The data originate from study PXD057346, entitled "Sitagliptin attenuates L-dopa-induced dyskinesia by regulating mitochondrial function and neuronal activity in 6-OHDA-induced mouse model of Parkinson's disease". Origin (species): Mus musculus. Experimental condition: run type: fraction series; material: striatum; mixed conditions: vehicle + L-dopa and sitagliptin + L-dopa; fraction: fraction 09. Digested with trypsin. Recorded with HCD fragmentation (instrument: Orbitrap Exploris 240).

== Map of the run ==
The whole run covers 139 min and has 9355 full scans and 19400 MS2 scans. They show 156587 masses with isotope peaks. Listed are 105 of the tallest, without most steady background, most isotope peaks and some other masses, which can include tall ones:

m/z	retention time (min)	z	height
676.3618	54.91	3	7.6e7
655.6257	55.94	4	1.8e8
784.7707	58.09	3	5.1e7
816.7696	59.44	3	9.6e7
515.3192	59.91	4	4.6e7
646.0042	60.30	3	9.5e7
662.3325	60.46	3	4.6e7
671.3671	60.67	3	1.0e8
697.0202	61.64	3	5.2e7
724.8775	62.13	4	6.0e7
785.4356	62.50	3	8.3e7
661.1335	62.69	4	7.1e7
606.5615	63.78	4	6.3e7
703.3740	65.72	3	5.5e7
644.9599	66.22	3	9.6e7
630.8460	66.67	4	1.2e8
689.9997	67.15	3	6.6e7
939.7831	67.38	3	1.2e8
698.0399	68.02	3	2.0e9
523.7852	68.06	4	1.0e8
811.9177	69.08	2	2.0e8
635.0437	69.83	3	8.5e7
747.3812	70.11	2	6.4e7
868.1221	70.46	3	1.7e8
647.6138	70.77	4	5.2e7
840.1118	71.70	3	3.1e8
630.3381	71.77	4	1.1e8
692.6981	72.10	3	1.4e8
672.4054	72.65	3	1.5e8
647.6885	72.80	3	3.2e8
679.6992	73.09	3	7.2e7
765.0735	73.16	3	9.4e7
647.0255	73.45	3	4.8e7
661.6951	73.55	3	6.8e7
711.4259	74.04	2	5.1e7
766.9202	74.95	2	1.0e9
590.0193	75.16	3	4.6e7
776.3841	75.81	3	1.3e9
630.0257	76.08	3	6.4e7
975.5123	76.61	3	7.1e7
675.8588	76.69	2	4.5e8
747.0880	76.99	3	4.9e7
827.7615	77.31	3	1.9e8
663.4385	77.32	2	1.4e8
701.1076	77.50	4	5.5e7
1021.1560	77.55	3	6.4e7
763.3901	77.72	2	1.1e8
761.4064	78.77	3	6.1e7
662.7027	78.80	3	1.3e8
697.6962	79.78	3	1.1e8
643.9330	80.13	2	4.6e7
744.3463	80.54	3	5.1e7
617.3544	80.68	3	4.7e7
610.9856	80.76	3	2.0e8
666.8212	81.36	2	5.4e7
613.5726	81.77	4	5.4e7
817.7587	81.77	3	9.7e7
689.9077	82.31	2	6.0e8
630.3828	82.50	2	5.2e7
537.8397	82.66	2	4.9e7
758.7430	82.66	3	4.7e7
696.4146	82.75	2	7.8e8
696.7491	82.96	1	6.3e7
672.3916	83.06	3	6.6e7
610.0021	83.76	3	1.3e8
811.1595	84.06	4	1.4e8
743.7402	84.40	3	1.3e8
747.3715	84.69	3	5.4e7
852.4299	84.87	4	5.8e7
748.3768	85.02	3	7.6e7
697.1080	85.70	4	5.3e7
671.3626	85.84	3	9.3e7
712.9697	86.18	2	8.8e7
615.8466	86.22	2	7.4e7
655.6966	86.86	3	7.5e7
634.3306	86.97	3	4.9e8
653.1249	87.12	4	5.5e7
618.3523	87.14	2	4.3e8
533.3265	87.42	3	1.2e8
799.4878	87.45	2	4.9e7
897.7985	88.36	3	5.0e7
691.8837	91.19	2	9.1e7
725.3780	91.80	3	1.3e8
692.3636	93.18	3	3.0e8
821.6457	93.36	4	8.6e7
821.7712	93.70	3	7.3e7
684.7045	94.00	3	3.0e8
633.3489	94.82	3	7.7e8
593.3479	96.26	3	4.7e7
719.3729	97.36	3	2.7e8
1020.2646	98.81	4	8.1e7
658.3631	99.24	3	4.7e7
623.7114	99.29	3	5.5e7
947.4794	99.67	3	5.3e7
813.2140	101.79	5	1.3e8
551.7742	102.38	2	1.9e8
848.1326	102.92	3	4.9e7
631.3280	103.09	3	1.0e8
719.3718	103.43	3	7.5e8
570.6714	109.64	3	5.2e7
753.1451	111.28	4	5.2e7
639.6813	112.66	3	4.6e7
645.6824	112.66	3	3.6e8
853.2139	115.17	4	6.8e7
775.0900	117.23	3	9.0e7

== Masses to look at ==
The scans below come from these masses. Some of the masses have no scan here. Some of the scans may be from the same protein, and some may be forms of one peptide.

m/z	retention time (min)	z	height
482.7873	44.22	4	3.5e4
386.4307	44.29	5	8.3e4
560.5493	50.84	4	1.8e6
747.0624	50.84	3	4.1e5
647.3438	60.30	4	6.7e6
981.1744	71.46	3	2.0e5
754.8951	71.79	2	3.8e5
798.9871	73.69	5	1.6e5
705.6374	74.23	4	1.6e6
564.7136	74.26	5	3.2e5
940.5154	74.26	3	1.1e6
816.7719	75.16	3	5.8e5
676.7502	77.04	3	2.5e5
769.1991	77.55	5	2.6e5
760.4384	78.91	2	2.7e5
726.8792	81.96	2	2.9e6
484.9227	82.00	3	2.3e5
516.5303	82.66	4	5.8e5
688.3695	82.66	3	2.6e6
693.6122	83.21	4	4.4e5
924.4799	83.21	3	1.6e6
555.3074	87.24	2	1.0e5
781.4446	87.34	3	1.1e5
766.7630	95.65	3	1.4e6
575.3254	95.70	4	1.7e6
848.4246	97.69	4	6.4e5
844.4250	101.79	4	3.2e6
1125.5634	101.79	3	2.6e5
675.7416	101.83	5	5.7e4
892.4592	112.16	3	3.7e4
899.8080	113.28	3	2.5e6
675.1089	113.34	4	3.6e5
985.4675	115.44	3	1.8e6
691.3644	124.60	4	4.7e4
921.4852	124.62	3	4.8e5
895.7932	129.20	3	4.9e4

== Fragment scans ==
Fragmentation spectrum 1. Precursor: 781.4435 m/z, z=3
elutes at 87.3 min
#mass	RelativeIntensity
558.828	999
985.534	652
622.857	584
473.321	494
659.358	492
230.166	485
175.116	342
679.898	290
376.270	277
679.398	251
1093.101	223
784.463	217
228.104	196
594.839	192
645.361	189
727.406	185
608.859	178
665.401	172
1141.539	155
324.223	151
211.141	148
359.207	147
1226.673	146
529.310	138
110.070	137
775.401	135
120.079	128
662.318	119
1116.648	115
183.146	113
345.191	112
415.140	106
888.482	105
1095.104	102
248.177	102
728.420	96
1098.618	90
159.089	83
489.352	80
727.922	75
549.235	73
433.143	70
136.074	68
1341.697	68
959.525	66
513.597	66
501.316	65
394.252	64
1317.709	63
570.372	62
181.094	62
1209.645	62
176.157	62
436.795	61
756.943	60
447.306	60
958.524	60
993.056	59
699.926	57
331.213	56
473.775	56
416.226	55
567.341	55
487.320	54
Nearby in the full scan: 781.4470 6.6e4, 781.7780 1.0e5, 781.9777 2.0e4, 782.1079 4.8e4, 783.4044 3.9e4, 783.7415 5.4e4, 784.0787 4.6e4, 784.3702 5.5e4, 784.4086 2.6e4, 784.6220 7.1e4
Peak labels:
* 175.12 = y1
* 549.24 = y4
* 662.32 = y5
* 775.40 = y6
* 888.48 = y7
* 985.53 = y8
* 1098.62 = y9
* 1226.67 = y10
* 1341.70 = y11
* 359.21 = b1
* 394.25 = b3^2+
* 501.32 = b5^2+
* 1116.65 = b6
* 558.83 = b6^2+
* 622.86 = b7^2+
* 679.40 = b8^2+
* 727.92 = b9^2+
* 784.46 = b10^2+
* 433.14 = y3-17
* 1209.65 = y10-17
* 331.21 = a1
* 183.15 = internal LP-28
* 211.14 = internal LP
* 324.22 = internal LPL
* 230.17 = intact tag
* 679.90 = b8^2+ isotope
* 728.42 = b9^2+ isotope
Sequences that fit:
1) (tmt)-EAK(tmt)LTDQLPLIIVC(cam)DR, probability 99%
Protein: Clathrin heavy chain 1 (Cltc, Q68FD5)

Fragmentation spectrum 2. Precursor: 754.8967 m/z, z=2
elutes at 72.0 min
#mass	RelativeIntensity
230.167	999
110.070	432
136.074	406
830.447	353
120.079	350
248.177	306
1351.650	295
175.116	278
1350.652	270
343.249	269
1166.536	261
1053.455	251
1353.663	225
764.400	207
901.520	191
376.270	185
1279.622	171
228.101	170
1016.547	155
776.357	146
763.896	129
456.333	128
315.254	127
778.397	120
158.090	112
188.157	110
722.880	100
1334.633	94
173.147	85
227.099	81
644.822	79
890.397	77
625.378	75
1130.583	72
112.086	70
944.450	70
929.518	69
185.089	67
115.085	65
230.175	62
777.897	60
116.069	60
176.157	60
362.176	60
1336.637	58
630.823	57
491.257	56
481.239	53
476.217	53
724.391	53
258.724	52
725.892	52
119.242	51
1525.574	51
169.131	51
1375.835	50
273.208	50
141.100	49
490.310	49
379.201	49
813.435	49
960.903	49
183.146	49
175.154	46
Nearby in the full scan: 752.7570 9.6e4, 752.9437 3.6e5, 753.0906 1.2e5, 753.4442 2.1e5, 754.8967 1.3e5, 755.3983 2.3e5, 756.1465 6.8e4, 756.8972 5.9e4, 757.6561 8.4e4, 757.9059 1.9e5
Peak labels:
* 175.12 = y1
* 379.20 = y3
* 776.36 = y7
* 890.40 = y8
* 1053.46 = y9
* 1166.54 = y10
* 343.25 = b1
* 456.33 = b2
* 830.45 = b5
* 929.52 = b6
* 1016.55 = b7
* 1130.58 = b8
* 158.09 = y1-17
* 362.18 = y3-17
* 476.22 = y4-17
* 813.44 = b5-17
* 315.25 = a1
* 901.52 = a6
* 112.09 = imm(R-17)
* 120.08 = imm(F)
* 136.07 = imm(Y)
* 230.17 = intact tag
Sequences that fit:
1) (tmt)-LLYNN(-nh3)VSNFGR, probability 55%
2) (tmt)-LLYN(-nh3)NVSNFGR, probability 20%
The site of the modification is ambiguous.
Protein: Clathrin heavy chain 1 (Cltc, Q68FD5), if the peptide is right

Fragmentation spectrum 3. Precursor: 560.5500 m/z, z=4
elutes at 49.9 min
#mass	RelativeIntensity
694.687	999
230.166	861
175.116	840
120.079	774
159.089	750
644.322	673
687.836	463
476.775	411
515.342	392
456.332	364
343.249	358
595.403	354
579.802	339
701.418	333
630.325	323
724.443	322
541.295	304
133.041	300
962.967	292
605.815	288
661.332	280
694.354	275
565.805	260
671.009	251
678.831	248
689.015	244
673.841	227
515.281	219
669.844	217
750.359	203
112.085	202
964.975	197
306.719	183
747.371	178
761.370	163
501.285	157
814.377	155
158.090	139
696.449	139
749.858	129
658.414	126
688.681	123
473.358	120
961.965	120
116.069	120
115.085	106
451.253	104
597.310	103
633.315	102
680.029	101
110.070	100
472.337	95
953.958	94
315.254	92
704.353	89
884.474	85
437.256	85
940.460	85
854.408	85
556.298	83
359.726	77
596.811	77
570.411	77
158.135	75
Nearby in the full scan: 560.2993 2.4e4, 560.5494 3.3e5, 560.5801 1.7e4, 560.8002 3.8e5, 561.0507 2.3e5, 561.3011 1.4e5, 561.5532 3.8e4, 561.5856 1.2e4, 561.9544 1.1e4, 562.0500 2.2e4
Peak labels:
* 175.12 = y1
* 359.73 = y3^2+
* 476.78 = y5^2+
* 541.30 = y6^2+
* 605.82 = y7^2+
* 669.84 = y8^2+
* 749.86 = y9^2+
* 814.38 = y10^2+
* 343.25 = b1
* 456.33 = b2
* 306.72 = b3^2+
* 451.25 = b5^2+
* 515.28 = b6^2+
* 579.80 = b7^2+
* 644.32 = b8^2+
* 687.84 = b9^2+
* 761.37 = b10^2+
* 854.41 = b11^2+
* 158.09 = y1-17
* 515.34 = y2-17
* 701.42 = y3-17
* 596.81 = y7-18^2+
* 661.33 = y8-17^2+
* 940.46 = y12-17^2+
* 595.40 = b3-17
* 724.44 = b4-17
* 884.47 = b5-17
* 678.83 = b9-18^2+
* 315.25 = a1
* 556.30 = prec-17^4+
* 112.09 = imm(R-17)
* 120.08 = imm(F)
* 133.04 = imm(C(cam))
* 159.09 = imm(W)
* 230.17 = intact tag
* 597.31 = y7-18^2+ isotope
* 750.36 = y9^2+ isotope
Sequences that fit:
1) (tmt)-IIREC(cam)QEESFWK(tmt)R, probability 99%
Protein: OCIA domain-containing protein 2 (Ociad2, Q9D8W7)

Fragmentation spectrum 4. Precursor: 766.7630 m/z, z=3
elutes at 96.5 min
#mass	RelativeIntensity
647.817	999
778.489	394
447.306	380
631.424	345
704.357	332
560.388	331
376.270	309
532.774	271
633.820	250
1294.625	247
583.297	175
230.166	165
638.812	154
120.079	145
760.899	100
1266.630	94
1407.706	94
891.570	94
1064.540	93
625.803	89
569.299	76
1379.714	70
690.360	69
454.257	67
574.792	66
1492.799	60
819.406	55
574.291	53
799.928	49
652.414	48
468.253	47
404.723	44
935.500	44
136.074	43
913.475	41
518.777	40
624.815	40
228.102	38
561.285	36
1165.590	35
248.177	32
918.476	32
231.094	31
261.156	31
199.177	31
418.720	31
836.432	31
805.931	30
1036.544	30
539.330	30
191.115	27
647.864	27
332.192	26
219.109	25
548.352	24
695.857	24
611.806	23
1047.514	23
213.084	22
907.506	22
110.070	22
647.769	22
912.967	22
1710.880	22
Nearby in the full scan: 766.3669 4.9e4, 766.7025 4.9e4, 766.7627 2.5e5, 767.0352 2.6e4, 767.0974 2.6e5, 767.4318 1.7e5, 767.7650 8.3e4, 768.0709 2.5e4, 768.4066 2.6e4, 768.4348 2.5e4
Peak labels:
* 376.27 = y1
* 447.31 = y2
* 560.39 = y3
* 631.42 = y4
* 778.49 = y5
* 891.57 = y6
* 836.43 = b5
* 418.72 = b5^2+
* 935.50 = b6
* 468.25 = b6^2+
* 1064.54 = b7
* 532.77 = b7^2+
* 1165.59 = b8
* 583.30 = b8^2+
* 1294.63 = b9
* 647.82 = b9^2+
* 1407.71 = b10
* 704.36 = b10^2+
* 760.90 = b11^2+
* 819.41 = b5-17
* 918.48 = b6-17
* 1047.51 = b7-17
* 574.29 = b8-18^2+
* 638.81 = b9-18^2+
* 907.51 = a6
* 1036.54 = a7
* 1266.63 = a9
* 1379.71 = a10
* 191.12 = internal FA-28
* 213.08 = internal ET-18
* 219.11 = internal FA
* 231.09 = internal ET
* 261.16 = internal IF
* 332.19 = internal IFA
* 120.08 = imm(F)
* 136.07 = imm(Y)
* 230.17 = intact tag
* 574.79 = b8-18^2+ isotope
Sequences that fit:
1) (tmt)-ARESYVETELIFALAK(tmt), probability 99%
Protein: Clathrin heavy chain 1 (Cltc, Q68FD5)

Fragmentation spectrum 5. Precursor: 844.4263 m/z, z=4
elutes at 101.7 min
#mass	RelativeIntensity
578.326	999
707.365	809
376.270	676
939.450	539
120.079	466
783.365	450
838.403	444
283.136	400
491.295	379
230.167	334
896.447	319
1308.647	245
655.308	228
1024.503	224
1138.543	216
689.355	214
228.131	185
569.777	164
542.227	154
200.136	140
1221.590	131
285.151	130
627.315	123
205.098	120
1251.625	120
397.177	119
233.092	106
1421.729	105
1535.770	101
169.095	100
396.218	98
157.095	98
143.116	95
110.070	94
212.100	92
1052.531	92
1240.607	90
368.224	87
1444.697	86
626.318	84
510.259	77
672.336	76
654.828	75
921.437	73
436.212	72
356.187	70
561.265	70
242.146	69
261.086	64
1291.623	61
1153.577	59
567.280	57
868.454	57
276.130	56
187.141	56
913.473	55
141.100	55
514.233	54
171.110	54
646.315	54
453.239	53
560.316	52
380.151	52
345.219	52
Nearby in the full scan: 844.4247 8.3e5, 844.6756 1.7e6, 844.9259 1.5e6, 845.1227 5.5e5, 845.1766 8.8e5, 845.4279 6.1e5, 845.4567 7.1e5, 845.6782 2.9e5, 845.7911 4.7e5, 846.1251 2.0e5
Peak labels:
* 376.27 = y1
* 491.30 = y2
* 578.33 = y3
* 707.37 = y4
* 838.40 = y5
* 939.45 = y6
* 1052.53 = y7
* 1153.58 = y8
* 1240.61 = y9
* 1444.70 = y11
* 276.13 = b2
* 542.23 = b4
* 655.31 = b5
* 783.37 = b6
* 896.45 = b7
* 1024.50 = b8
* 1138.54 = b9
* 569.78 = b9^2+
* 1251.63 = b10
* 626.32 = b10^2+
* 1308.65 = b11
* 654.83 = b11^2+
* 1421.73 = b12
* 1535.77 = b13
* 560.32 = y3-18
* 689.36 = y4-18
* 921.44 = y6-18
* 561.27 = b9-17^2+
* 1291.62 = b11-17
* 646.32 = b11-17^2+
* 514.23 = a4
* 627.32 = a5
* 868.45 = a7
* 141.10 = internal PA-28
* 143.12 = internal LG-28
* 169.10 = internal PA
* 171.11 = internal LG
* 200.14 = internal NL-28
* 205.10 = internal TM-28
* 212.10 = internal NP
* 228.13 = internal NL
* 233.09 = internal TM
* 242.15 = internal LQ
* 261.09 = internal ME
* 283.14 = internal NPA
* 285.15 = internal NLG
* 356.19 = internal LQN
* 396.22 = internal INPA
* 397.18 = internal NPAN
* 453.24 = internal PANIG
* 110.07 = imm(H)
* 120.08 = imm(F)
* 230.17 = intact tag
Sequences that fit:
1) FQEHLQLQNLGINPANIGFSTLTMESDK(tmt), probability 99%
Protein: Clathrin heavy chain 1 (Cltc, Q68FD5)

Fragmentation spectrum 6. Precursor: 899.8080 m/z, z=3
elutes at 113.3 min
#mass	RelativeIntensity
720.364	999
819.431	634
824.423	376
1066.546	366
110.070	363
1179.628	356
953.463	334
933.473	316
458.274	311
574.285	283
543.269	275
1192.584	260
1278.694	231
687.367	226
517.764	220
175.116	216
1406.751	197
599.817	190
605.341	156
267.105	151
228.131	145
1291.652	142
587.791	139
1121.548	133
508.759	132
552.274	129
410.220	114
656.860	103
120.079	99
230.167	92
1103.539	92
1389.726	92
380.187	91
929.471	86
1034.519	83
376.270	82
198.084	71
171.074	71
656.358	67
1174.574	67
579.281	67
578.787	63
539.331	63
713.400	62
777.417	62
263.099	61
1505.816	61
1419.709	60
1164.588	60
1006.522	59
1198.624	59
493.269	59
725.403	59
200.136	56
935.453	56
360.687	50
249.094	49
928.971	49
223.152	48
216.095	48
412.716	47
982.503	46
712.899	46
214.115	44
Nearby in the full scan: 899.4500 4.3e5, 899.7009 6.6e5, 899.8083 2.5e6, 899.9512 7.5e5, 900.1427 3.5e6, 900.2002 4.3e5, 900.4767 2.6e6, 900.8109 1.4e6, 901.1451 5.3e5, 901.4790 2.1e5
Peak labels:
* 175.12 = y1
* 574.29 = y5
* 687.37 = y6
* 824.42 = y7
* 412.72 = y7^2+
* 953.46 = y8
* 1066.55 = y9
* 1179.63 = y10
* 1278.69 = y11
* 1406.75 = y12
* 1505.82 = y13
* 458.27 = b1
* 605.34 = b2
* 720.36 = b3
* 360.69 = b3^2+
* 819.43 = b4
* 410.22 = b4^2+
* 933.47 = b5
* 1034.52 = b6
* 517.76 = b6^2+
* 1121.55 = b7
* 1192.58 = b8
* 1291.65 = b9
* 1419.71 = b10
* 935.45 = y8-18
* 1389.73 = y12-17
* 508.76 = b6-18^2+
* 1103.54 = b7-18
* 552.27 = b7-18^2+
* 1174.57 = b8-18
* 587.79 = b8-18^2+
* 1006.52 = a6
* 1164.59 = a8
* 198.08 = internal NT-18
* 200.14 = internal VQ-28
* 214.12 = internal VN
* 216.10 = internal NT
* 228.13 = internal VQ
* 249.09 = internal EH-18
* 263.10 = internal FD
* 267.11 = internal EH
* 380.19 = internal IEH
* 493.27 = internal LIEH
* 110.07 = imm(H)
* 120.08 = imm(F)
* 230.17 = intact tag
Sequences that fit:
1) (tmt)-K(succ)FDVNTSAVQVLIEHIGNLDR, probability 90%
Protein: Clathrin heavy chain 1 (Cltc, Q68FD5)

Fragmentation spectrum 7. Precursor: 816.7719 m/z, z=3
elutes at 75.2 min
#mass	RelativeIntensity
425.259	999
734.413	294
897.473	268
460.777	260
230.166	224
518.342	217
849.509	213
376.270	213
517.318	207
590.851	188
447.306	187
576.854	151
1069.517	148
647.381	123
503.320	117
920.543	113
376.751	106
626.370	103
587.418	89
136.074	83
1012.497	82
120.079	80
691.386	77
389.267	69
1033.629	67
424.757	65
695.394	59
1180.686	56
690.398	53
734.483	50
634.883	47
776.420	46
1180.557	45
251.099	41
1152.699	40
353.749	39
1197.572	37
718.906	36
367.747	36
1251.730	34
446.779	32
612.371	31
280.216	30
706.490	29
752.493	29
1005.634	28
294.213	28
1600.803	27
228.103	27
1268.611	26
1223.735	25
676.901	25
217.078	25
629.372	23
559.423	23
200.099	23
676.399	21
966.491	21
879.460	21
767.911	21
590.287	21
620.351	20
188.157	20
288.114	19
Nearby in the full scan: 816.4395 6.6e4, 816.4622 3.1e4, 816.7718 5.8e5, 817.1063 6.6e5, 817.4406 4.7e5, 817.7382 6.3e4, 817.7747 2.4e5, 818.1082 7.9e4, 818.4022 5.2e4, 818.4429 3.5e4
Peak labels:
* 376.27 = y1
* 447.31 = y2
* 518.34 = y3
* 647.38 = y4
* 734.41 = y5
* 897.47 = y6
* 1012.50 = y7
* 1069.52 = y8
* 1197.57 = y9
* 1268.61 = y10
* 587.42 = b1
* 294.21 = b1^2+
* 734.48 = b2
* 367.75 = b2^2+
* 849.51 = b3
* 425.26 = b3^2+
* 920.54 = b4
* 460.78 = b4^2+
* 1033.63 = b5
* 517.32 = b5^2+
* 1180.69 = b6
* 590.85 = b6^2+
* 1251.73 = b7
* 626.37 = b7^2+
* 690.40 = b8^2+
* 718.91 = b9^2+
* 776.42 = b10^2+
* 629.37 = y4-18
* 879.46 = y6-18
* 1180.56 = y9-17
* 590.29 = y9-18^2+
* 767.91 = b10-17^2+
* 559.42 = a1
* 706.49 = a2
* 1005.63 = a5
* 1152.70 = a6
* 1223.74 = a7
* 200.10 = internal AQ
* 217.08 = internal SE
* 251.10 = internal YS
* 288.11 = internal SEA
* 120.08 = imm(F)
* 136.07 = imm(Y)
* 230.17 = intact tag
Sequences that fit:
1) (tmt)-K(tmt)FN(deam)ALFAQGN(deam)YSEAAK(tmt), probability 99%
Protein: Clathrin heavy chain 1 (Cltc, Q68FD5)

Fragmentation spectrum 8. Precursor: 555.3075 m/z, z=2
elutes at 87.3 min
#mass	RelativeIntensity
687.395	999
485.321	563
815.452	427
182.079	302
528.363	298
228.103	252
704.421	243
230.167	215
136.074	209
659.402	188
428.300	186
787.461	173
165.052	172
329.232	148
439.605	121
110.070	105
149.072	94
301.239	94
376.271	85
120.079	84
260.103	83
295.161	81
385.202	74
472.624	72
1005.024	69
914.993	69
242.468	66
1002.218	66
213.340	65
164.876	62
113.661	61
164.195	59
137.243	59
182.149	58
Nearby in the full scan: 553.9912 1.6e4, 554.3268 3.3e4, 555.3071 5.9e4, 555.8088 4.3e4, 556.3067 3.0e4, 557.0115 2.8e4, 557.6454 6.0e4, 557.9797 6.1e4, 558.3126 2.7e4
Peak labels:
* 182.08 = y1
* 295.16 = y2
* 329.23 = b1
* 428.30 = b2
* 485.32 = b3
* 687.40 = b5
* 815.45 = b6
* 301.24 = a1
* 659.40 = a5
* 787.46 = a6
* 260.10 = internal MQ
* 136.07 = imm(Y)
* 230.17 = intact tag
Sequences that fit:
1) (tmt)-VVGAMQLY, probability 99%
Protein: Clathrin heavy chain 1 (Cltc, Q68FD5)

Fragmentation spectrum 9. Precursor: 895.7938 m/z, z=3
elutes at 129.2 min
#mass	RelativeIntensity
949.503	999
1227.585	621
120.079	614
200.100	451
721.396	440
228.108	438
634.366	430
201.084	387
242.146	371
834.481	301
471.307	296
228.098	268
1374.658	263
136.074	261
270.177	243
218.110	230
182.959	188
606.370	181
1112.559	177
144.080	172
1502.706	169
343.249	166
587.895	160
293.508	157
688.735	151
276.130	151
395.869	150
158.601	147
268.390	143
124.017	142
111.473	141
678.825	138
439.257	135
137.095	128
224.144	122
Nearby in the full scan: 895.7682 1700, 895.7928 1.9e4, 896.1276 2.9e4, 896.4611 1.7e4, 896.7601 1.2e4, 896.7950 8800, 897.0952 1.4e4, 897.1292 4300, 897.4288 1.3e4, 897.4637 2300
Peak labels: no assignments
Sequences that fit: none found

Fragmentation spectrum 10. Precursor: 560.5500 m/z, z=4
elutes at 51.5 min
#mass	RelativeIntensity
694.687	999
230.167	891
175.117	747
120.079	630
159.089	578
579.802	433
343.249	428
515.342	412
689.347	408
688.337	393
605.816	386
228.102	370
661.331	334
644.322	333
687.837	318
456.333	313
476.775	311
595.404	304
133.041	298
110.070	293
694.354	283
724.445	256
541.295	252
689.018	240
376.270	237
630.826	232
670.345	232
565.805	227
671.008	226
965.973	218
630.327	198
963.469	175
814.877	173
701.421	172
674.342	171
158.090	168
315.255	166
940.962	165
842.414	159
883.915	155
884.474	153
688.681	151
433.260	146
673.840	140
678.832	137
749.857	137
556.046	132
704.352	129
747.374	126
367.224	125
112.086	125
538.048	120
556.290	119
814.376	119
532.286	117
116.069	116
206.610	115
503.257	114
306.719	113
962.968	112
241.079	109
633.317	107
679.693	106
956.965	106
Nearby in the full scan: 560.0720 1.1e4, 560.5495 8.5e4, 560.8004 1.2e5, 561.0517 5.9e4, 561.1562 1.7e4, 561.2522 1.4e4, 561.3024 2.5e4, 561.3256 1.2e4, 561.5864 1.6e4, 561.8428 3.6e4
The same precursor as scan 3, but 2 min later. The peaks in common include scan 3's b8^2+, b9^2+, y1, y5^2+, y6^2+, y7^2+, y9^2+ and y10^2+.
Peak labels:
* 175.12 = y1
* 433.26 = y4^2+
* 476.78 = y5^2+
* 541.30 = y6^2+
* 605.82 = y7^2+
* 749.86 = y9^2+
* 814.38 = y10^2+
* 343.25 = b1
* 456.33 = b2
* 306.72 = b3^2+
* 579.80 = b7^2+
* 644.32 = b8^2+
* 687.84 = b9^2+
* 158.09 = y1-17
* 515.34 = y2-17
* 701.42 = y3-17
* 532.29 = y6-18^2+
* 661.33 = y8-17^2+
* 883.92 = y11-17^2+
* 595.40 = b3-17
* 724.45 = b4-17
* 884.47 = b5-17
* 678.83 = b9-18^2+
* 315.26 = a1
* 556.05 = prec-18^4+
* 556.29 = prec-17^4+
* 112.09 = imm(R-17)
* 120.08 = imm(F)
* 133.04 = imm(C(cam))
* 159.09 = imm(W)
* 230.17 = intact tag
* 688.34 = b9^2+ isotope
* 814.88 = y10^2+ isotope
Sequences that fit:
1) (tmt)-IIREC(cam)QEESFWK(tmt)R, probability 99%
Protein: OCIA domain-containing protein 2 (Ociad2, Q9D8W7)

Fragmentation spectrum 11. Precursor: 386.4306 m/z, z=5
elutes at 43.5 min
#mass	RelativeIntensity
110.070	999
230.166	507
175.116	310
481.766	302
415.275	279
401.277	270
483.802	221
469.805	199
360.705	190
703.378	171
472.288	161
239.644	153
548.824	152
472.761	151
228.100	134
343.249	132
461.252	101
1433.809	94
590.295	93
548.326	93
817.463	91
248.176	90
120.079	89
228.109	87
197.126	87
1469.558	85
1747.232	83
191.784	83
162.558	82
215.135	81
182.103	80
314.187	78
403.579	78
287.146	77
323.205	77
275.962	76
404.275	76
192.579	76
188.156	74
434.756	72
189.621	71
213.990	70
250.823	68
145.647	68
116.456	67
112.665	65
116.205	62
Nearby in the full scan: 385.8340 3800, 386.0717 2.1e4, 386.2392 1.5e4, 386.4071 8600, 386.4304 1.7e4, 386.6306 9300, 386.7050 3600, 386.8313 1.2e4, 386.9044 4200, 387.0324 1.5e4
Peak labels:
* 175.12 = y1
* 239.64 = y3^2+
* 360.71 = y5^2+
* 481.77 = y7^2+
* 343.25 = b1
* 472.29 = b2
* 415.28 = b3^2+
* 483.80 = b4^2+
* 548.33 = b5^2+
* 403.58 = b6^3+
* 314.19 = y2-17
* 461.25 = y3-17
* 590.30 = y4-17
* 703.38 = y5-17
* 472.76 = y7-18^2+
* 1433.81 = b8-17
* 110.07 = imm(H)
* 120.08 = imm(F)
* 230.17 = intact tag
Sequences that fit:
1) (tmt)-LEK(tmt)HELIEFRR, probability 99%
Protein: Clathrin heavy chain 1 (Cltc, Q68FD5)

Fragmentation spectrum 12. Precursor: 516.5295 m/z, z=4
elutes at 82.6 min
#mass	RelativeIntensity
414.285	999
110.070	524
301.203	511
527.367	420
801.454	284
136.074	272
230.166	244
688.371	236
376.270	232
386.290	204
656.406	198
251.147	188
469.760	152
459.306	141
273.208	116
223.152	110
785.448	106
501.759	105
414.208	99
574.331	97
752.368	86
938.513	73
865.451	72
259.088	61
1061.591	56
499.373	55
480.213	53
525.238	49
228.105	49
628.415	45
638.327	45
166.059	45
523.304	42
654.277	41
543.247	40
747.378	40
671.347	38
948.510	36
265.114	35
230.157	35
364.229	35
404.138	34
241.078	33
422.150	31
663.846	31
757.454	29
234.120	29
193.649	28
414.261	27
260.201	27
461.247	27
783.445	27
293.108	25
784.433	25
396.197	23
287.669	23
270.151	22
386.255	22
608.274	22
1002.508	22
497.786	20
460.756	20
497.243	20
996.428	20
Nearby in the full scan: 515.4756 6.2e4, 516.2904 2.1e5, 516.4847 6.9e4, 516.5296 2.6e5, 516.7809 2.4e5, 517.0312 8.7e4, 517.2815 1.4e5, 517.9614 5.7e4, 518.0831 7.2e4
Peak labels:
* 376.27 = y1
* 523.30 = y2
* 638.33 = y3
* 752.37 = y4
* 865.45 = y5
* 1002.51 = y6
* 501.76 = y6^2+
* 301.20 = b1
* 414.29 = b2
* 527.37 = b3
* 656.41 = b4
* 785.45 = b5
* 948.51 = b6
* 1061.59 = b7
* 459.31 = y2-64
* 574.33 = y3-64
* 801.45 = y5-64
* 938.51 = y6-64
* 469.76 = y6-64^2+
* 273.21 = a1
* 386.29 = a2
* 499.37 = a3
* 628.42 = a4
* 757.45 = a5
* 688.37 = prec^3+
* 223.15 = internal LH-28
* 241.08 = internal EE-18
* 251.15 = internal LH
* 259.09 = internal EE
* 265.11 = internal EY-28
* 293.11 = internal EY
* 364.23 = internal LHL
* 404.14 = internal EEY-18
* 414.21 = internal YLH
* 422.15 = internal EEY
* 480.21 = internal HLND
* 543.25 = internal EYLH
* 110.07 = imm(H)
* 136.07 = imm(Y)
* 230.17 = intact tag
Sequences that fit:
1) (tmt)-AIIEEYLHLNDM(ox)K(tmt), probability 99%
Protein: Eukaryotic translation initiation factor 4 gamma 1 (Eif4g1, Q6NZJ6)

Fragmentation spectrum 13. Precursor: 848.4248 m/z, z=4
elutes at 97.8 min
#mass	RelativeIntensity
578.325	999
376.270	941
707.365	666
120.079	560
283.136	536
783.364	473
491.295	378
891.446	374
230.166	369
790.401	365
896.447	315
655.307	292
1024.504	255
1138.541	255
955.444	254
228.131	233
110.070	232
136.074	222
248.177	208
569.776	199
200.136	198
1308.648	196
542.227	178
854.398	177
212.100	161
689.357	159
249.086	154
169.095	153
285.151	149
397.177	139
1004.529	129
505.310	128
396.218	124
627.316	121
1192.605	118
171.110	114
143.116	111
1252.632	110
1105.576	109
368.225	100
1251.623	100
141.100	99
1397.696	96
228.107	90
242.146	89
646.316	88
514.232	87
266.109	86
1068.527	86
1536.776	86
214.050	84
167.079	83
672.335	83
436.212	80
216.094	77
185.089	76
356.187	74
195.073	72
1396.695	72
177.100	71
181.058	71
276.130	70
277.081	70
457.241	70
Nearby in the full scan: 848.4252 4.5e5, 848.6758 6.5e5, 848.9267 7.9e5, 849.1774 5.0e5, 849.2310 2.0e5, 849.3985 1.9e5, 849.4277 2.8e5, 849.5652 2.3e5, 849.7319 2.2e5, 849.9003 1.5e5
Compared with scan 5, the neutral mass is about 15.99 Da heavier. Shared peaks include scan 5's b9, b9^2+, b10, b11, y1, y2, y3 and y4. Moved by the same mass: scan 5's y5 to 854.40, y6 to 955.44, y7 to 1068.53.
Peak labels:
* 376.27 = y1
* 491.30 = y2
* 578.33 = y3
* 707.37 = y4
* 854.40 = y5
* 955.44 = y6
* 1068.53 = y7
* 276.13 = b2
* 542.23 = b4
* 655.31 = b5
* 783.36 = b6
* 896.45 = b7
* 1024.50 = b8
* 1138.54 = b9
* 569.78 = b9^2+
* 1251.62 = b10
* 1308.65 = b11
* 689.36 = y4-18
* 790.40 = y5-64
* 891.45 = y6-64
* 1004.53 = y7-64
* 1105.58 = y8-64
* 1192.61 = y9-64
* 1396.70 = y11-64
* 646.32 = b11-17^2+
* 514.23 = a4
* 627.32 = a5
* 141.10 = internal PA-28
* 143.12 = internal LG-28
* 169.10 = internal PA
* 171.11 = internal LG
* 200.14 = internal NL-28
* 212.10 = internal NP
* 228.13 = internal NL
* 242.15 = internal LQ
* 249.09 = internal TM(ox)
* 277.08 = internal M(ox)E
* 283.14 = internal NPA
* 285.15 = internal NLG
* 356.19 = internal LQN
* 396.22 = internal INPA
* 397.18 = internal NPAN
* 110.07 = imm(H)
* 120.08 = imm(F)
* 230.17 = intact tag
* 1252.63 = b10 isotope
* 1397.70 = y11-64 isotope
Sequences that fit:
1) FQEHLQLQNLGINPANIGFSTLTM(ox)ESDK(tmt), probability 99%
Protein: Clathrin heavy chain 1 (Cltc, Q68FD5)

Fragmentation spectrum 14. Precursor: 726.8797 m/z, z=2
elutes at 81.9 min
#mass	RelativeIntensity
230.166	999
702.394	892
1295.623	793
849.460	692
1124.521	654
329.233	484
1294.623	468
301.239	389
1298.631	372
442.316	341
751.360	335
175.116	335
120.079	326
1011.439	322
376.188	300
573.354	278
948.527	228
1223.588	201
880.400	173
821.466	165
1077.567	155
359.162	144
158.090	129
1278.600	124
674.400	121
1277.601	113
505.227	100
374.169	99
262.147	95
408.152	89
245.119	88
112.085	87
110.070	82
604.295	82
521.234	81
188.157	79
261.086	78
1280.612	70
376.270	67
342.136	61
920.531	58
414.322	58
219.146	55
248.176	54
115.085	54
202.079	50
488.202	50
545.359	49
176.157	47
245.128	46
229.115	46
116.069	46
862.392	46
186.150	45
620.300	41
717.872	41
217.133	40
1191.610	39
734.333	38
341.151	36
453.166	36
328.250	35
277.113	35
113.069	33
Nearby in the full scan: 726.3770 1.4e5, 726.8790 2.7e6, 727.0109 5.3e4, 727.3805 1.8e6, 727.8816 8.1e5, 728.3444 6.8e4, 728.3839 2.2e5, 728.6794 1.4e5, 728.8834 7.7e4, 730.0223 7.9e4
Peak labels:
* 175.12 = y1
* 262.15 = y2
* 376.19 = y3
* 505.23 = y4
* 604.30 = y5
* 751.36 = y6
* 880.40 = y7
* 1011.44 = y8
* 1124.52 = y9
* 329.23 = b1
* 442.32 = b2
* 573.35 = b3
* 702.39 = b4
* 849.46 = b5
* 948.53 = b6
* 1077.57 = b7
* 1191.61 = b8
* 158.09 = y1-17
* 245.12 = y2-17
* 359.16 = y3-17
* 488.20 = y4-17
* 734.33 = y6-17
* 862.39 = y7-18
* 301.24 = a1
* 414.32 = a2
* 545.36 = a3
* 674.40 = a4
* 821.47 = a5
* 920.53 = a6
* 717.87 = prec-18^2+
* 202.08 = internal NS
* 217.13 = internal LM-28
* 229.12 = internal VE
* 245.13 = internal LM
* 261.09 = internal ME
* 277.11 = internal EF
* 374.17 = internal LME
* 408.15 = internal MEF
* 521.23 = internal LMEF
* 112.09 = imm(R-17)
* 120.08 = imm(F)
* 230.17 = intact tag
Sequences that fit:
1) (tmt)-VLMEFVENSR, probability 99%
Protein: Choline transporter-like protein 1 (Slc44a1, Q6X893)

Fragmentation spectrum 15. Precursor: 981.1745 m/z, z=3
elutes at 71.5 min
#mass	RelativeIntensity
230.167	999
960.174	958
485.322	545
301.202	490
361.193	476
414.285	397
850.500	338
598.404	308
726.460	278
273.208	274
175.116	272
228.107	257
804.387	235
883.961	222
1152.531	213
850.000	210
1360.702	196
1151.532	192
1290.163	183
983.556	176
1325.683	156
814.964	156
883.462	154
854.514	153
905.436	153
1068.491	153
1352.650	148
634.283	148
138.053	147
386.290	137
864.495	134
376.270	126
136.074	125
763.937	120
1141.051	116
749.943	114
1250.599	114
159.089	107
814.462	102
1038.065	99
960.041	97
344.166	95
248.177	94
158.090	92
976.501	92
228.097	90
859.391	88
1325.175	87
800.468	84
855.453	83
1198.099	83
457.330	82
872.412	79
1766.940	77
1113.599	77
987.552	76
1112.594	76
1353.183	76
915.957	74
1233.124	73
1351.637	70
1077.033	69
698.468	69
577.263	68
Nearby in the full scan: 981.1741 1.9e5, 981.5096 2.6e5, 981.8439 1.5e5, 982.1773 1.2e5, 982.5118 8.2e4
Peak labels:
* 175.12 = y1
* 361.19 = y2
* 577.26 = y4
* 634.28 = y5
* 804.39 = y7
* 905.44 = y8
* 1068.49 = y9
* 301.20 = b1
* 414.29 = b2
* 485.32 = b3
* 598.40 = b4
* 726.46 = b5
* 854.51 = b6
* 983.56 = b7
* 1112.59 = b8
* 763.94 = b10^2+
* 814.46 = b11^2+
* 158.09 = y1-17
* 344.17 = y2-17
* 1151.53 = y10-64
* 1250.60 = y11-64
* 1351.64 = y12-64
* 273.21 = a1
* 386.29 = a2
* 457.33 = a3
* 698.47 = a5
* 136.07 = imm(Y)
* 159.09 = imm(W)
* 230.17 = intact tag
* 814.96 = b11^2+ isotope
* 1113.60 = b8 isotope
* 1152.53 = y10-64 isotope
Sequences that fit:
1) (tmt)-ALALQQEEGK(tmt)TVM(ox)YTAVGSEWR, probability 99%
Protein: Mitochondrial chaperone BCS1 (Bcs1l, Q9CZP5)

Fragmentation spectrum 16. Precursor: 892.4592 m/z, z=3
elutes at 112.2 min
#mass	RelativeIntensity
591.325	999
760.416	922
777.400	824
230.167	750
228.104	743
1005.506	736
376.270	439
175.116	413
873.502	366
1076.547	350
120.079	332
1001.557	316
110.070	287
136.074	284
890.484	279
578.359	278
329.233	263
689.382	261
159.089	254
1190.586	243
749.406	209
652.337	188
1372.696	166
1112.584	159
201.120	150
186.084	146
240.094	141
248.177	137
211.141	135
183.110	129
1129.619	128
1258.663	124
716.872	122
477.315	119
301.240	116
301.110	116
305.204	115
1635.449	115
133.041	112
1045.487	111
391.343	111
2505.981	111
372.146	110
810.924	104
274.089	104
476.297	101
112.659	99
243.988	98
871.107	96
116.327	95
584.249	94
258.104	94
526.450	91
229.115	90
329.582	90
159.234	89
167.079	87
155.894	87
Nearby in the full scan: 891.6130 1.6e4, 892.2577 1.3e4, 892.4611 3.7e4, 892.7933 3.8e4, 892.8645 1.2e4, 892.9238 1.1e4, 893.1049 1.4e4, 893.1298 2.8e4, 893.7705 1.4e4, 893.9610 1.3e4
Peak labels:
* 175.12 = y1
* 689.38 = y6
* 760.42 = y7
* 873.50 = y8
* 1001.56 = y9
* 1129.62 = y10
* 1258.66 = y11
* 1372.70 = y12
* 329.23 = b1
* 476.30 = b2
* 591.33 = b3
* 777.40 = b4
* 890.48 = b5
* 1005.51 = b6
* 1076.55 = b7
* 1190.59 = b8
* 1112.58 = y10-17
* 301.24 = a1
* 749.41 = a4
* 186.08 = internal AN
* 201.12 = internal ID-28
* 229.12 = internal ID
* 240.09 = internal EQ-18
* 258.10 = internal EQ
* 301.11 = internal DAN
* 372.15 = internal NEQ
* 120.08 = imm(F)
* 159.09 = imm(W)
* 230.17 = intact tag
Sequences that fit:
1) (tmt)-VFDWIDANLNEQQIASNTLVR, probability 99%
Protein: Eukaryotic translation initiation factor 4 gamma 1 (Eif4g1, Q6NZJ6)

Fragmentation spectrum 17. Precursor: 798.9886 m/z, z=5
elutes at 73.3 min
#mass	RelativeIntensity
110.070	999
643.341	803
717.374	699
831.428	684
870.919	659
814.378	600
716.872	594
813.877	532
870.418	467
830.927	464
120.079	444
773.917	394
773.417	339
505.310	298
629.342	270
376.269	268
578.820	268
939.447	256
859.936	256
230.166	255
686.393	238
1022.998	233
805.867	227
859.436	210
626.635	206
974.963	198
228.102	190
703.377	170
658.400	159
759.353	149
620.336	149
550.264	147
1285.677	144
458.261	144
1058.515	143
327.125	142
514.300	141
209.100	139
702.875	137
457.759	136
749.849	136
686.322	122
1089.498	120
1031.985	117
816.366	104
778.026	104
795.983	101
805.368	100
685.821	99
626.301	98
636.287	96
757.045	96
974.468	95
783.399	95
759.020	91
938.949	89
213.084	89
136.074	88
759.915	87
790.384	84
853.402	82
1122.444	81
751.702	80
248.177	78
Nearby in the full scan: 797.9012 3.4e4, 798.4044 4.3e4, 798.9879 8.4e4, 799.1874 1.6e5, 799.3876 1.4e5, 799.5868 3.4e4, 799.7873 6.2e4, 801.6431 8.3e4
Peak labels:
* 376.27 = y1
* 505.31 = y2
* 620.34 = y3
* 783.40 = y4
* 550.26 = y6^2+
* 636.29 = y8^2+
* 685.82 = y9^2+
* 749.85 = y10^2+
* 813.88 = y11^2+
* 870.42 = y12^2+
* 938.95 = y13^2+
* 626.30 = y13^3+
* 974.47 = y14^2+
* 1031.99 = y15^2+
* 457.76 = b6^2+
* 514.30 = b7^2+
* 578.82 = b8^2+
* 1285.68 = b9
* 643.34 = b9^2+
* 716.87 = b10^2+
* 773.42 = b11^2+
* 830.93 = b12^2+
* 859.44 = b13^2+
* 805.37 = y11-17^2+
* 209.10 = internal AH
* 327.13 = internal PNN(deam)
* 110.07 = imm(H)
* 120.08 = imm(F)
* 136.07 = imm(Y)
* 230.17 = intact tag
* 458.26 = b6^2+ isotope
* 626.64 = y13^3+ isotope
* 686.32 = y9^2+ isotope
* 717.37 = b10^2+ isotope
* 773.92 = b11^2+ isotope
* 814.38 = y11^2+ isotope
* 831.43 = b12^2+ isotope
* 859.94 = b13^2+ isotope
* 870.92 = y12^2+ isotope
* 974.96 = y14^2+ isotope
Sequences that fit:
1) (tmt)-TNRLAELEEFIN(deam)GPNN(deam)AHIQQVGDRC(cam)YDEK(tmt), probability 70%
2) (tmt)-TNRLAELEEFIN(deam)GPN(deam)NAHIQQVGDRC(cam)YDEK(tmt), probability 20%
3) (tmt)-TNRLAELEEFIN(deam)GPNNAHIQQVGDRC(cam)YDEK(tmt) as its M+1 isotope, probability 10%
Protein: Clathrin heavy chain 1 (Cltc, Q68FD5)

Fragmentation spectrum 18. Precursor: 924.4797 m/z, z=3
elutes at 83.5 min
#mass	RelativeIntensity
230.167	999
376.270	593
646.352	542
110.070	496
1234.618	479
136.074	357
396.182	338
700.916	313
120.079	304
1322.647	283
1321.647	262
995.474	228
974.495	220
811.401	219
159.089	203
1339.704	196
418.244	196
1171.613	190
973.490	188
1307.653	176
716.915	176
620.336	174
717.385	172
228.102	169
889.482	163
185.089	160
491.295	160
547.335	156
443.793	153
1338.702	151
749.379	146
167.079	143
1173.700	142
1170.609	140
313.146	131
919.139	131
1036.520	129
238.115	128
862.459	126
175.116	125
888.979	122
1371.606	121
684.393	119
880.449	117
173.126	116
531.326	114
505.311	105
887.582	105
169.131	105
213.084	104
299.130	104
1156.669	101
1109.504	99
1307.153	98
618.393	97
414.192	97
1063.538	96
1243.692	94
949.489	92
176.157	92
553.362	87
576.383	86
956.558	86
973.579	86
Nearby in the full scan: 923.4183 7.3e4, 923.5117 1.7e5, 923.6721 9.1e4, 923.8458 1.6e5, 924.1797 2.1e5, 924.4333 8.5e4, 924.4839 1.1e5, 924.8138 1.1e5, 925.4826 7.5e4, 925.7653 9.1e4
Peak labels:
* 376.27 = y1
* 505.31 = y2
* 618.39 = y3
* 973.58 = y6
* 1173.70 = y8
* 700.92 = y10^2+
* 888.98 = y13^2+
* 1063.54 = y16^2+
* 418.24 = b2
* 531.33 = b3
* 646.35 = b4
* 717.39 = b5
* 880.45 = b6
* 995.47 = b7
* 1371.61 = b10
* 956.56 = y6-17
* 1156.67 = y8-17
* 120.08 = imm(F)
* 136.07 = imm(Y)
* 230.17 = intact tag
* 889.48 = y13^2+ isotope
Sequences that fit:
1) (tmt)-TSIDAYDNFDNISLAQRLEK(tmt), probability 99%
Protein: Clathrin heavy chain 1 (Cltc, Q68FD5)

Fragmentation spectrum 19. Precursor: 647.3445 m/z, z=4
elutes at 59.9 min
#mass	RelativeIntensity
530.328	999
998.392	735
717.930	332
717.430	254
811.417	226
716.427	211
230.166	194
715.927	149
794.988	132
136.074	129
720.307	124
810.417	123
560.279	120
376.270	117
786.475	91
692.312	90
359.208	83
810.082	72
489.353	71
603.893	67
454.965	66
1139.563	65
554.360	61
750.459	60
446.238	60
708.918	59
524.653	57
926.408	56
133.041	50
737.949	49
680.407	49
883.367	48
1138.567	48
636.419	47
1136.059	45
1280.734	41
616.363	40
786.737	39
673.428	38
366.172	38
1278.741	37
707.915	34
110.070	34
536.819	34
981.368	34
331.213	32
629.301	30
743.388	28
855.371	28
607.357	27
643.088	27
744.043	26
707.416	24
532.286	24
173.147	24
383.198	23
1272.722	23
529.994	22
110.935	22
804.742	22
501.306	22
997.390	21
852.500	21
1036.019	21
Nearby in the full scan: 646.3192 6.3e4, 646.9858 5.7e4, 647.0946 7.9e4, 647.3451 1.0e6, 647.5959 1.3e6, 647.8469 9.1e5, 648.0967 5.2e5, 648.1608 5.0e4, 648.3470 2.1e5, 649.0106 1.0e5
Peak labels:
* 376.27 = y1
* 489.35 = y2
* 636.42 = y3
* 750.46 = y4
* 554.36 = y5^2+
* 603.89 = y6^2+
* 454.97 = y7^3+
* 794.99 = y9^2+
* 530.33 = y9^3+
* 852.50 = y10^2+
* 743.39 = y14^3+
* 359.21 = b1
* 446.24 = b2
* 560.28 = b3
* 720.31 = b4
* 883.37 = b5
* 998.39 = b6
* 673.43 = y7-17^2+
* 737.95 = y8-17^2+
* 786.48 = y9-17^2+
* 981.37 = b6-17
* 331.21 = a1
* 532.29 = a3
* 692.31 = a4
* 855.37 = a5
* 643.09 = prec-17^4+
* 383.20 = internal PER
* 133.04 = imm(C(cam))
* 136.07 = imm(Y)
* 230.17 = intact tag
Sequences that fit:
1) (tmt)-ESNC(cam)YDPERVK(tmt)NFLK(tmt), probability 99%
Protein: Clathrin heavy chain 1 (Cltc, Q68FD5)

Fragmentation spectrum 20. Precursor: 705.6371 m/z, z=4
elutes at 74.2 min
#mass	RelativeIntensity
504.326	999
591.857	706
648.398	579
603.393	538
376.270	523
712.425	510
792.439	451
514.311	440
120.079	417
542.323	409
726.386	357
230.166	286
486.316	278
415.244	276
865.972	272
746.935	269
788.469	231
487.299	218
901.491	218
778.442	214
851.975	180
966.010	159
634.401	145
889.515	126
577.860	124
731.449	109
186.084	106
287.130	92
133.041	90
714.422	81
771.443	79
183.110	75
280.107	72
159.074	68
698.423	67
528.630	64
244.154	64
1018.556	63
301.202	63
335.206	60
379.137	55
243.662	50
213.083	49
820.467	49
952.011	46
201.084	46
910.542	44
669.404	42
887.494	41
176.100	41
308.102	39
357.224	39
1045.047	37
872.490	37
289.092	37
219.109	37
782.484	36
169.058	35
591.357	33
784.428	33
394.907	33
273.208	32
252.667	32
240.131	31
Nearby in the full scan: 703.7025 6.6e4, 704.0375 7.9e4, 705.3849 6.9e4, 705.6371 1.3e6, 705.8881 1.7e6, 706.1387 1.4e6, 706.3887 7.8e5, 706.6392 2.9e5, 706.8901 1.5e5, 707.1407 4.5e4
Peak labels:
* 376.27 = y1
* 504.33 = y2
* 252.67 = y2^2+
* 603.39 = y3
* 731.45 = y4
* 788.47 = y5
* 889.52 = y6
* 1018.56 = y7
* 301.20 = b1
* 415.24 = b2
* 514.31 = b3
* 726.39 = b5
* 542.32 = b6^2+
* 591.86 = b7^2+
* 648.40 = b8^2+
* 712.43 = b9^2+
* 792.44 = b10^2+
* 865.97 = b11^2+
* 901.49 = b12^2+
* 966.01 = b13^2+
* 1045.05 = b15^2+
* 487.30 = y2-17
* 244.15 = y2-17^2+
* 714.42 = y4-17
* 771.44 = y5-17
* 872.49 = y6-17
* 273.21 = a1
* 486.32 = a3
* 159.07 = internal TG
* 186.08 = internal GQ
* 201.08 = internal AE
* 213.08 = internal PN(deam)
* 219.11 = internal FA
* 280.11 = internal C(cam)F-28
* 287.13 = internal TGQ
* 289.09 = internal QC(cam)
* 308.10 = internal C(cam)F
* 379.14 = internal C(cam)FA
* 669.40 = internal VPN(deam)K(tmt)
* 782.48 = internal PN(deam)K(tmt)VI
* 910.54 = internal PN(deam)K(tmt)VIQ
* 120.08 = imm(F)
* 133.04 = imm(C(cam))
* 230.17 = intact tag
Sequences that fit:
1) (tmt)-ANVPN(deam)K(tmt)VIQC(cam)FAETGQVQK(tmt), probability 98%
Protein: Clathrin heavy chain 1 (Cltc, Q68FD5)

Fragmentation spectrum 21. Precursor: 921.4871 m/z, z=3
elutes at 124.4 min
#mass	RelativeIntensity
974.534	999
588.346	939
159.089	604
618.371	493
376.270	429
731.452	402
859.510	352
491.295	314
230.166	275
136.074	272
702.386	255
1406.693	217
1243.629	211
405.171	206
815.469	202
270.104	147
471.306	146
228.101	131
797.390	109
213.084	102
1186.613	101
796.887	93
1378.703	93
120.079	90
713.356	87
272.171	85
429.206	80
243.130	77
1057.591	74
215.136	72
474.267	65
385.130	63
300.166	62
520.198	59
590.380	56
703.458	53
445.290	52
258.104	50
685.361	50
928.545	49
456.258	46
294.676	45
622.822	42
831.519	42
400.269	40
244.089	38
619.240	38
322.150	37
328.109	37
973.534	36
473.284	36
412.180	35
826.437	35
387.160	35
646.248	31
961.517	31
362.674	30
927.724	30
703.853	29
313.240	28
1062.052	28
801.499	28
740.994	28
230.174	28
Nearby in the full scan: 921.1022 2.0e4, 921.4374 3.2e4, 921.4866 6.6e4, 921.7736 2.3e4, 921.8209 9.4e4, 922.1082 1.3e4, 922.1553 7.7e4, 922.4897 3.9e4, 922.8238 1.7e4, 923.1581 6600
Peak labels:
* 376.27 = y1
* 491.30 = y2
* 588.35 = y3
* 294.68 = y3^2+
* 702.39 = y4
* 815.47 = y5
* 928.55 = y6
* 1057.59 = y7
* 400.27 = b2
* 471.31 = b3
* 618.37 = b4
* 731.45 = b5
* 859.51 = b6
* 974.53 = b7
* 1186.61 = b9
* 1243.63 = b10
* 1406.69 = b11
* 473.28 = y2-18
* 474.27 = y2-17
* 685.36 = y4-17
* 590.38 = a4
* 703.46 = a5
* 831.52 = a6
* 1378.70 = a11
* 213.08 = internal DP
* 215.14 = internal IE-28
* 243.13 = internal IE
* 244.09 = internal QD
* 270.10 = internal PDG
* 272.17 = internal WI-28
* 300.17 = internal WI
* 328.11 = internal DPD
* 385.13 = internal DPDG
* 429.21 = internal WIE
* 619.24 = internal PDGYW
* 120.08 = imm(F)
* 136.07 = imm(Y)
* 159.09 = imm(W)
* 230.17 = intact tag
Sequences that fit:
1) (tmt)-GLAFIQDPDGYWIEILNPN(deam)K(tmt), probability 99%
Protein: Lactoylglutathione lyase (Glo1, Q9CPU0)

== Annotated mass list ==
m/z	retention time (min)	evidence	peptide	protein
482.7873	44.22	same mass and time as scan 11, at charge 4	(tmt)-LEK(tmt)HELIEFRR	Cltc
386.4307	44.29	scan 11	(tmt)-LEK(tmt)HELIEFRR	Cltc
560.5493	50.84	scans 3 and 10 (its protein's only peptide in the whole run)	(tmt)-IIREC(cam)QEESFWK(tmt)R	Ociad2 (rests on one peptide)
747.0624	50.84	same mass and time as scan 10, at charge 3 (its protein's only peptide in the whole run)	(tmt)-IIREC(cam)QEESFWK(tmt)R	Ociad2 (rests on one peptide)
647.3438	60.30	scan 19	(tmt)-ESNC(cam)YDPERVK(tmt)NFLK(tmt)	Cltc
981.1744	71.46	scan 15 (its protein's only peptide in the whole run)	(tmt)-ALALQQEEGK(tmt)TVM(ox)YTAVGSEWR	Bcs1l (rests on one peptide)
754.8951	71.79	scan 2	(tmt)-LLYNN(-nh3)VSNFGR (uncertain)	Cltc, if the peptide is right
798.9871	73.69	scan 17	(tmt)-TNRLAELEEFIN(deam)GPNN(deam)AHIQQVGDRC(cam)YDEK(tmt) (modification uncertain)	Cltc
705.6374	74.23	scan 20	(tmt)-ANVPN(deam)K(tmt)VIQC(cam)FAETGQVQK(tmt)	Cltc
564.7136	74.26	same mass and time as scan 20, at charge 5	(tmt)-ANVPN(deam)K(tmt)VIQC(cam)FAETGQVQK(tmt)	Cltc
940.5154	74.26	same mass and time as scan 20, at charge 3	(tmt)-ANVPN(deam)K(tmt)VIQC(cam)FAETGQVQK(tmt)	Cltc
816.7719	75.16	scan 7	(tmt)-K(tmt)FN(deam)ALFAQGN(deam)YSEAAK(tmt)	Cltc
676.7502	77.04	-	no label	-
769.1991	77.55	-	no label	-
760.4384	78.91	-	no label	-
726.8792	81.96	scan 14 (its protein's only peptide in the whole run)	(tmt)-VLMEFVENSR	Slc44a1 (rests on one peptide)
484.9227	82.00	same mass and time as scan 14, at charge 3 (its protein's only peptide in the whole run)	(tmt)-VLMEFVENSR	Slc44a1 (rests on one peptide)
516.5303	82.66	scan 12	(tmt)-AIIEEYLHLNDM(ox)K(tmt)	Eif4g1
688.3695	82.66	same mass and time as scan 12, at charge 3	(tmt)-AIIEEYLHLNDM(ox)K(tmt)	Eif4g1
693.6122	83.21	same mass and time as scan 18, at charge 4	(tmt)-TSIDAYDNFDNISLAQRLEK(tmt)	Cltc
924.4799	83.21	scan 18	(tmt)-TSIDAYDNFDNISLAQRLEK(tmt)	Cltc
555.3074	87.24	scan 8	(tmt)-VVGAMQLY	Cltc
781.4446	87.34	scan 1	(tmt)-EAK(tmt)LTDQLPLIIVC(cam)DR	Cltc
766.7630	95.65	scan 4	(tmt)-ARESYVETELIFALAK(tmt)	Cltc
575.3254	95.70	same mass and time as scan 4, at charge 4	(tmt)-ARESYVETELIFALAK(tmt)	Cltc
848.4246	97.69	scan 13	FQEHLQLQNLGINPANIGFSTLTM(ox)ESDK(tmt)	Cltc
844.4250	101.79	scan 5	FQEHLQLQNLGINPANIGFSTLTMESDK(tmt)	Cltc
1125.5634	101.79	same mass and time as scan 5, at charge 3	FQEHLQLQNLGINPANIGFSTLTMESDK(tmt)	Cltc
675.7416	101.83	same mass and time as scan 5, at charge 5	FQEHLQLQNLGINPANIGFSTLTMESDK(tmt)	Cltc
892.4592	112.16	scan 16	(tmt)-VFDWIDANLNEQQIASNTLVR	Eif4g1
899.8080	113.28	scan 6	(tmt)-K(succ)FDVNTSAVQVLIEHIGNLDR	Cltc
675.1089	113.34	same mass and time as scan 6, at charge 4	(tmt)-K(succ)FDVNTSAVQVLIEHIGNLDR	Cltc
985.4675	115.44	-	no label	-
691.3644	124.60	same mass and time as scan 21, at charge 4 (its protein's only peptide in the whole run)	(tmt)-GLAFIQDPDGYWIEILNPN(deam)K(tmt)	Glo1 (rests on one peptide)
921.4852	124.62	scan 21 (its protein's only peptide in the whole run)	(tmt)-GLAFIQDPDGYWIEILNPN(deam)K(tmt)	Glo1 (rests on one peptide)
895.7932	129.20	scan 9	no label	-

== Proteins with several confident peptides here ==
- Scans 1, 4, 5, 6, 7, 8, 11, 13, 17, 18, 19 and 20: 11 peptides of Clathrin heavy chain 1 (Cltc, Q68FD5). These scans cover residues 9-36, 177-184, 367-382, 482-500, 750-780, 1074-1094, 1164-1209 and 1482-1509 of its 1675 residues. Scan 2 may belong here too.
- Scans 12 and 16: 2 peptides of Eukaryotic translation initiation factor 4 gamma 1 (Eif4g1, Q6NZJ6). These scans cover residues 1248-1260 and 1460-1480 of its 1600 residues.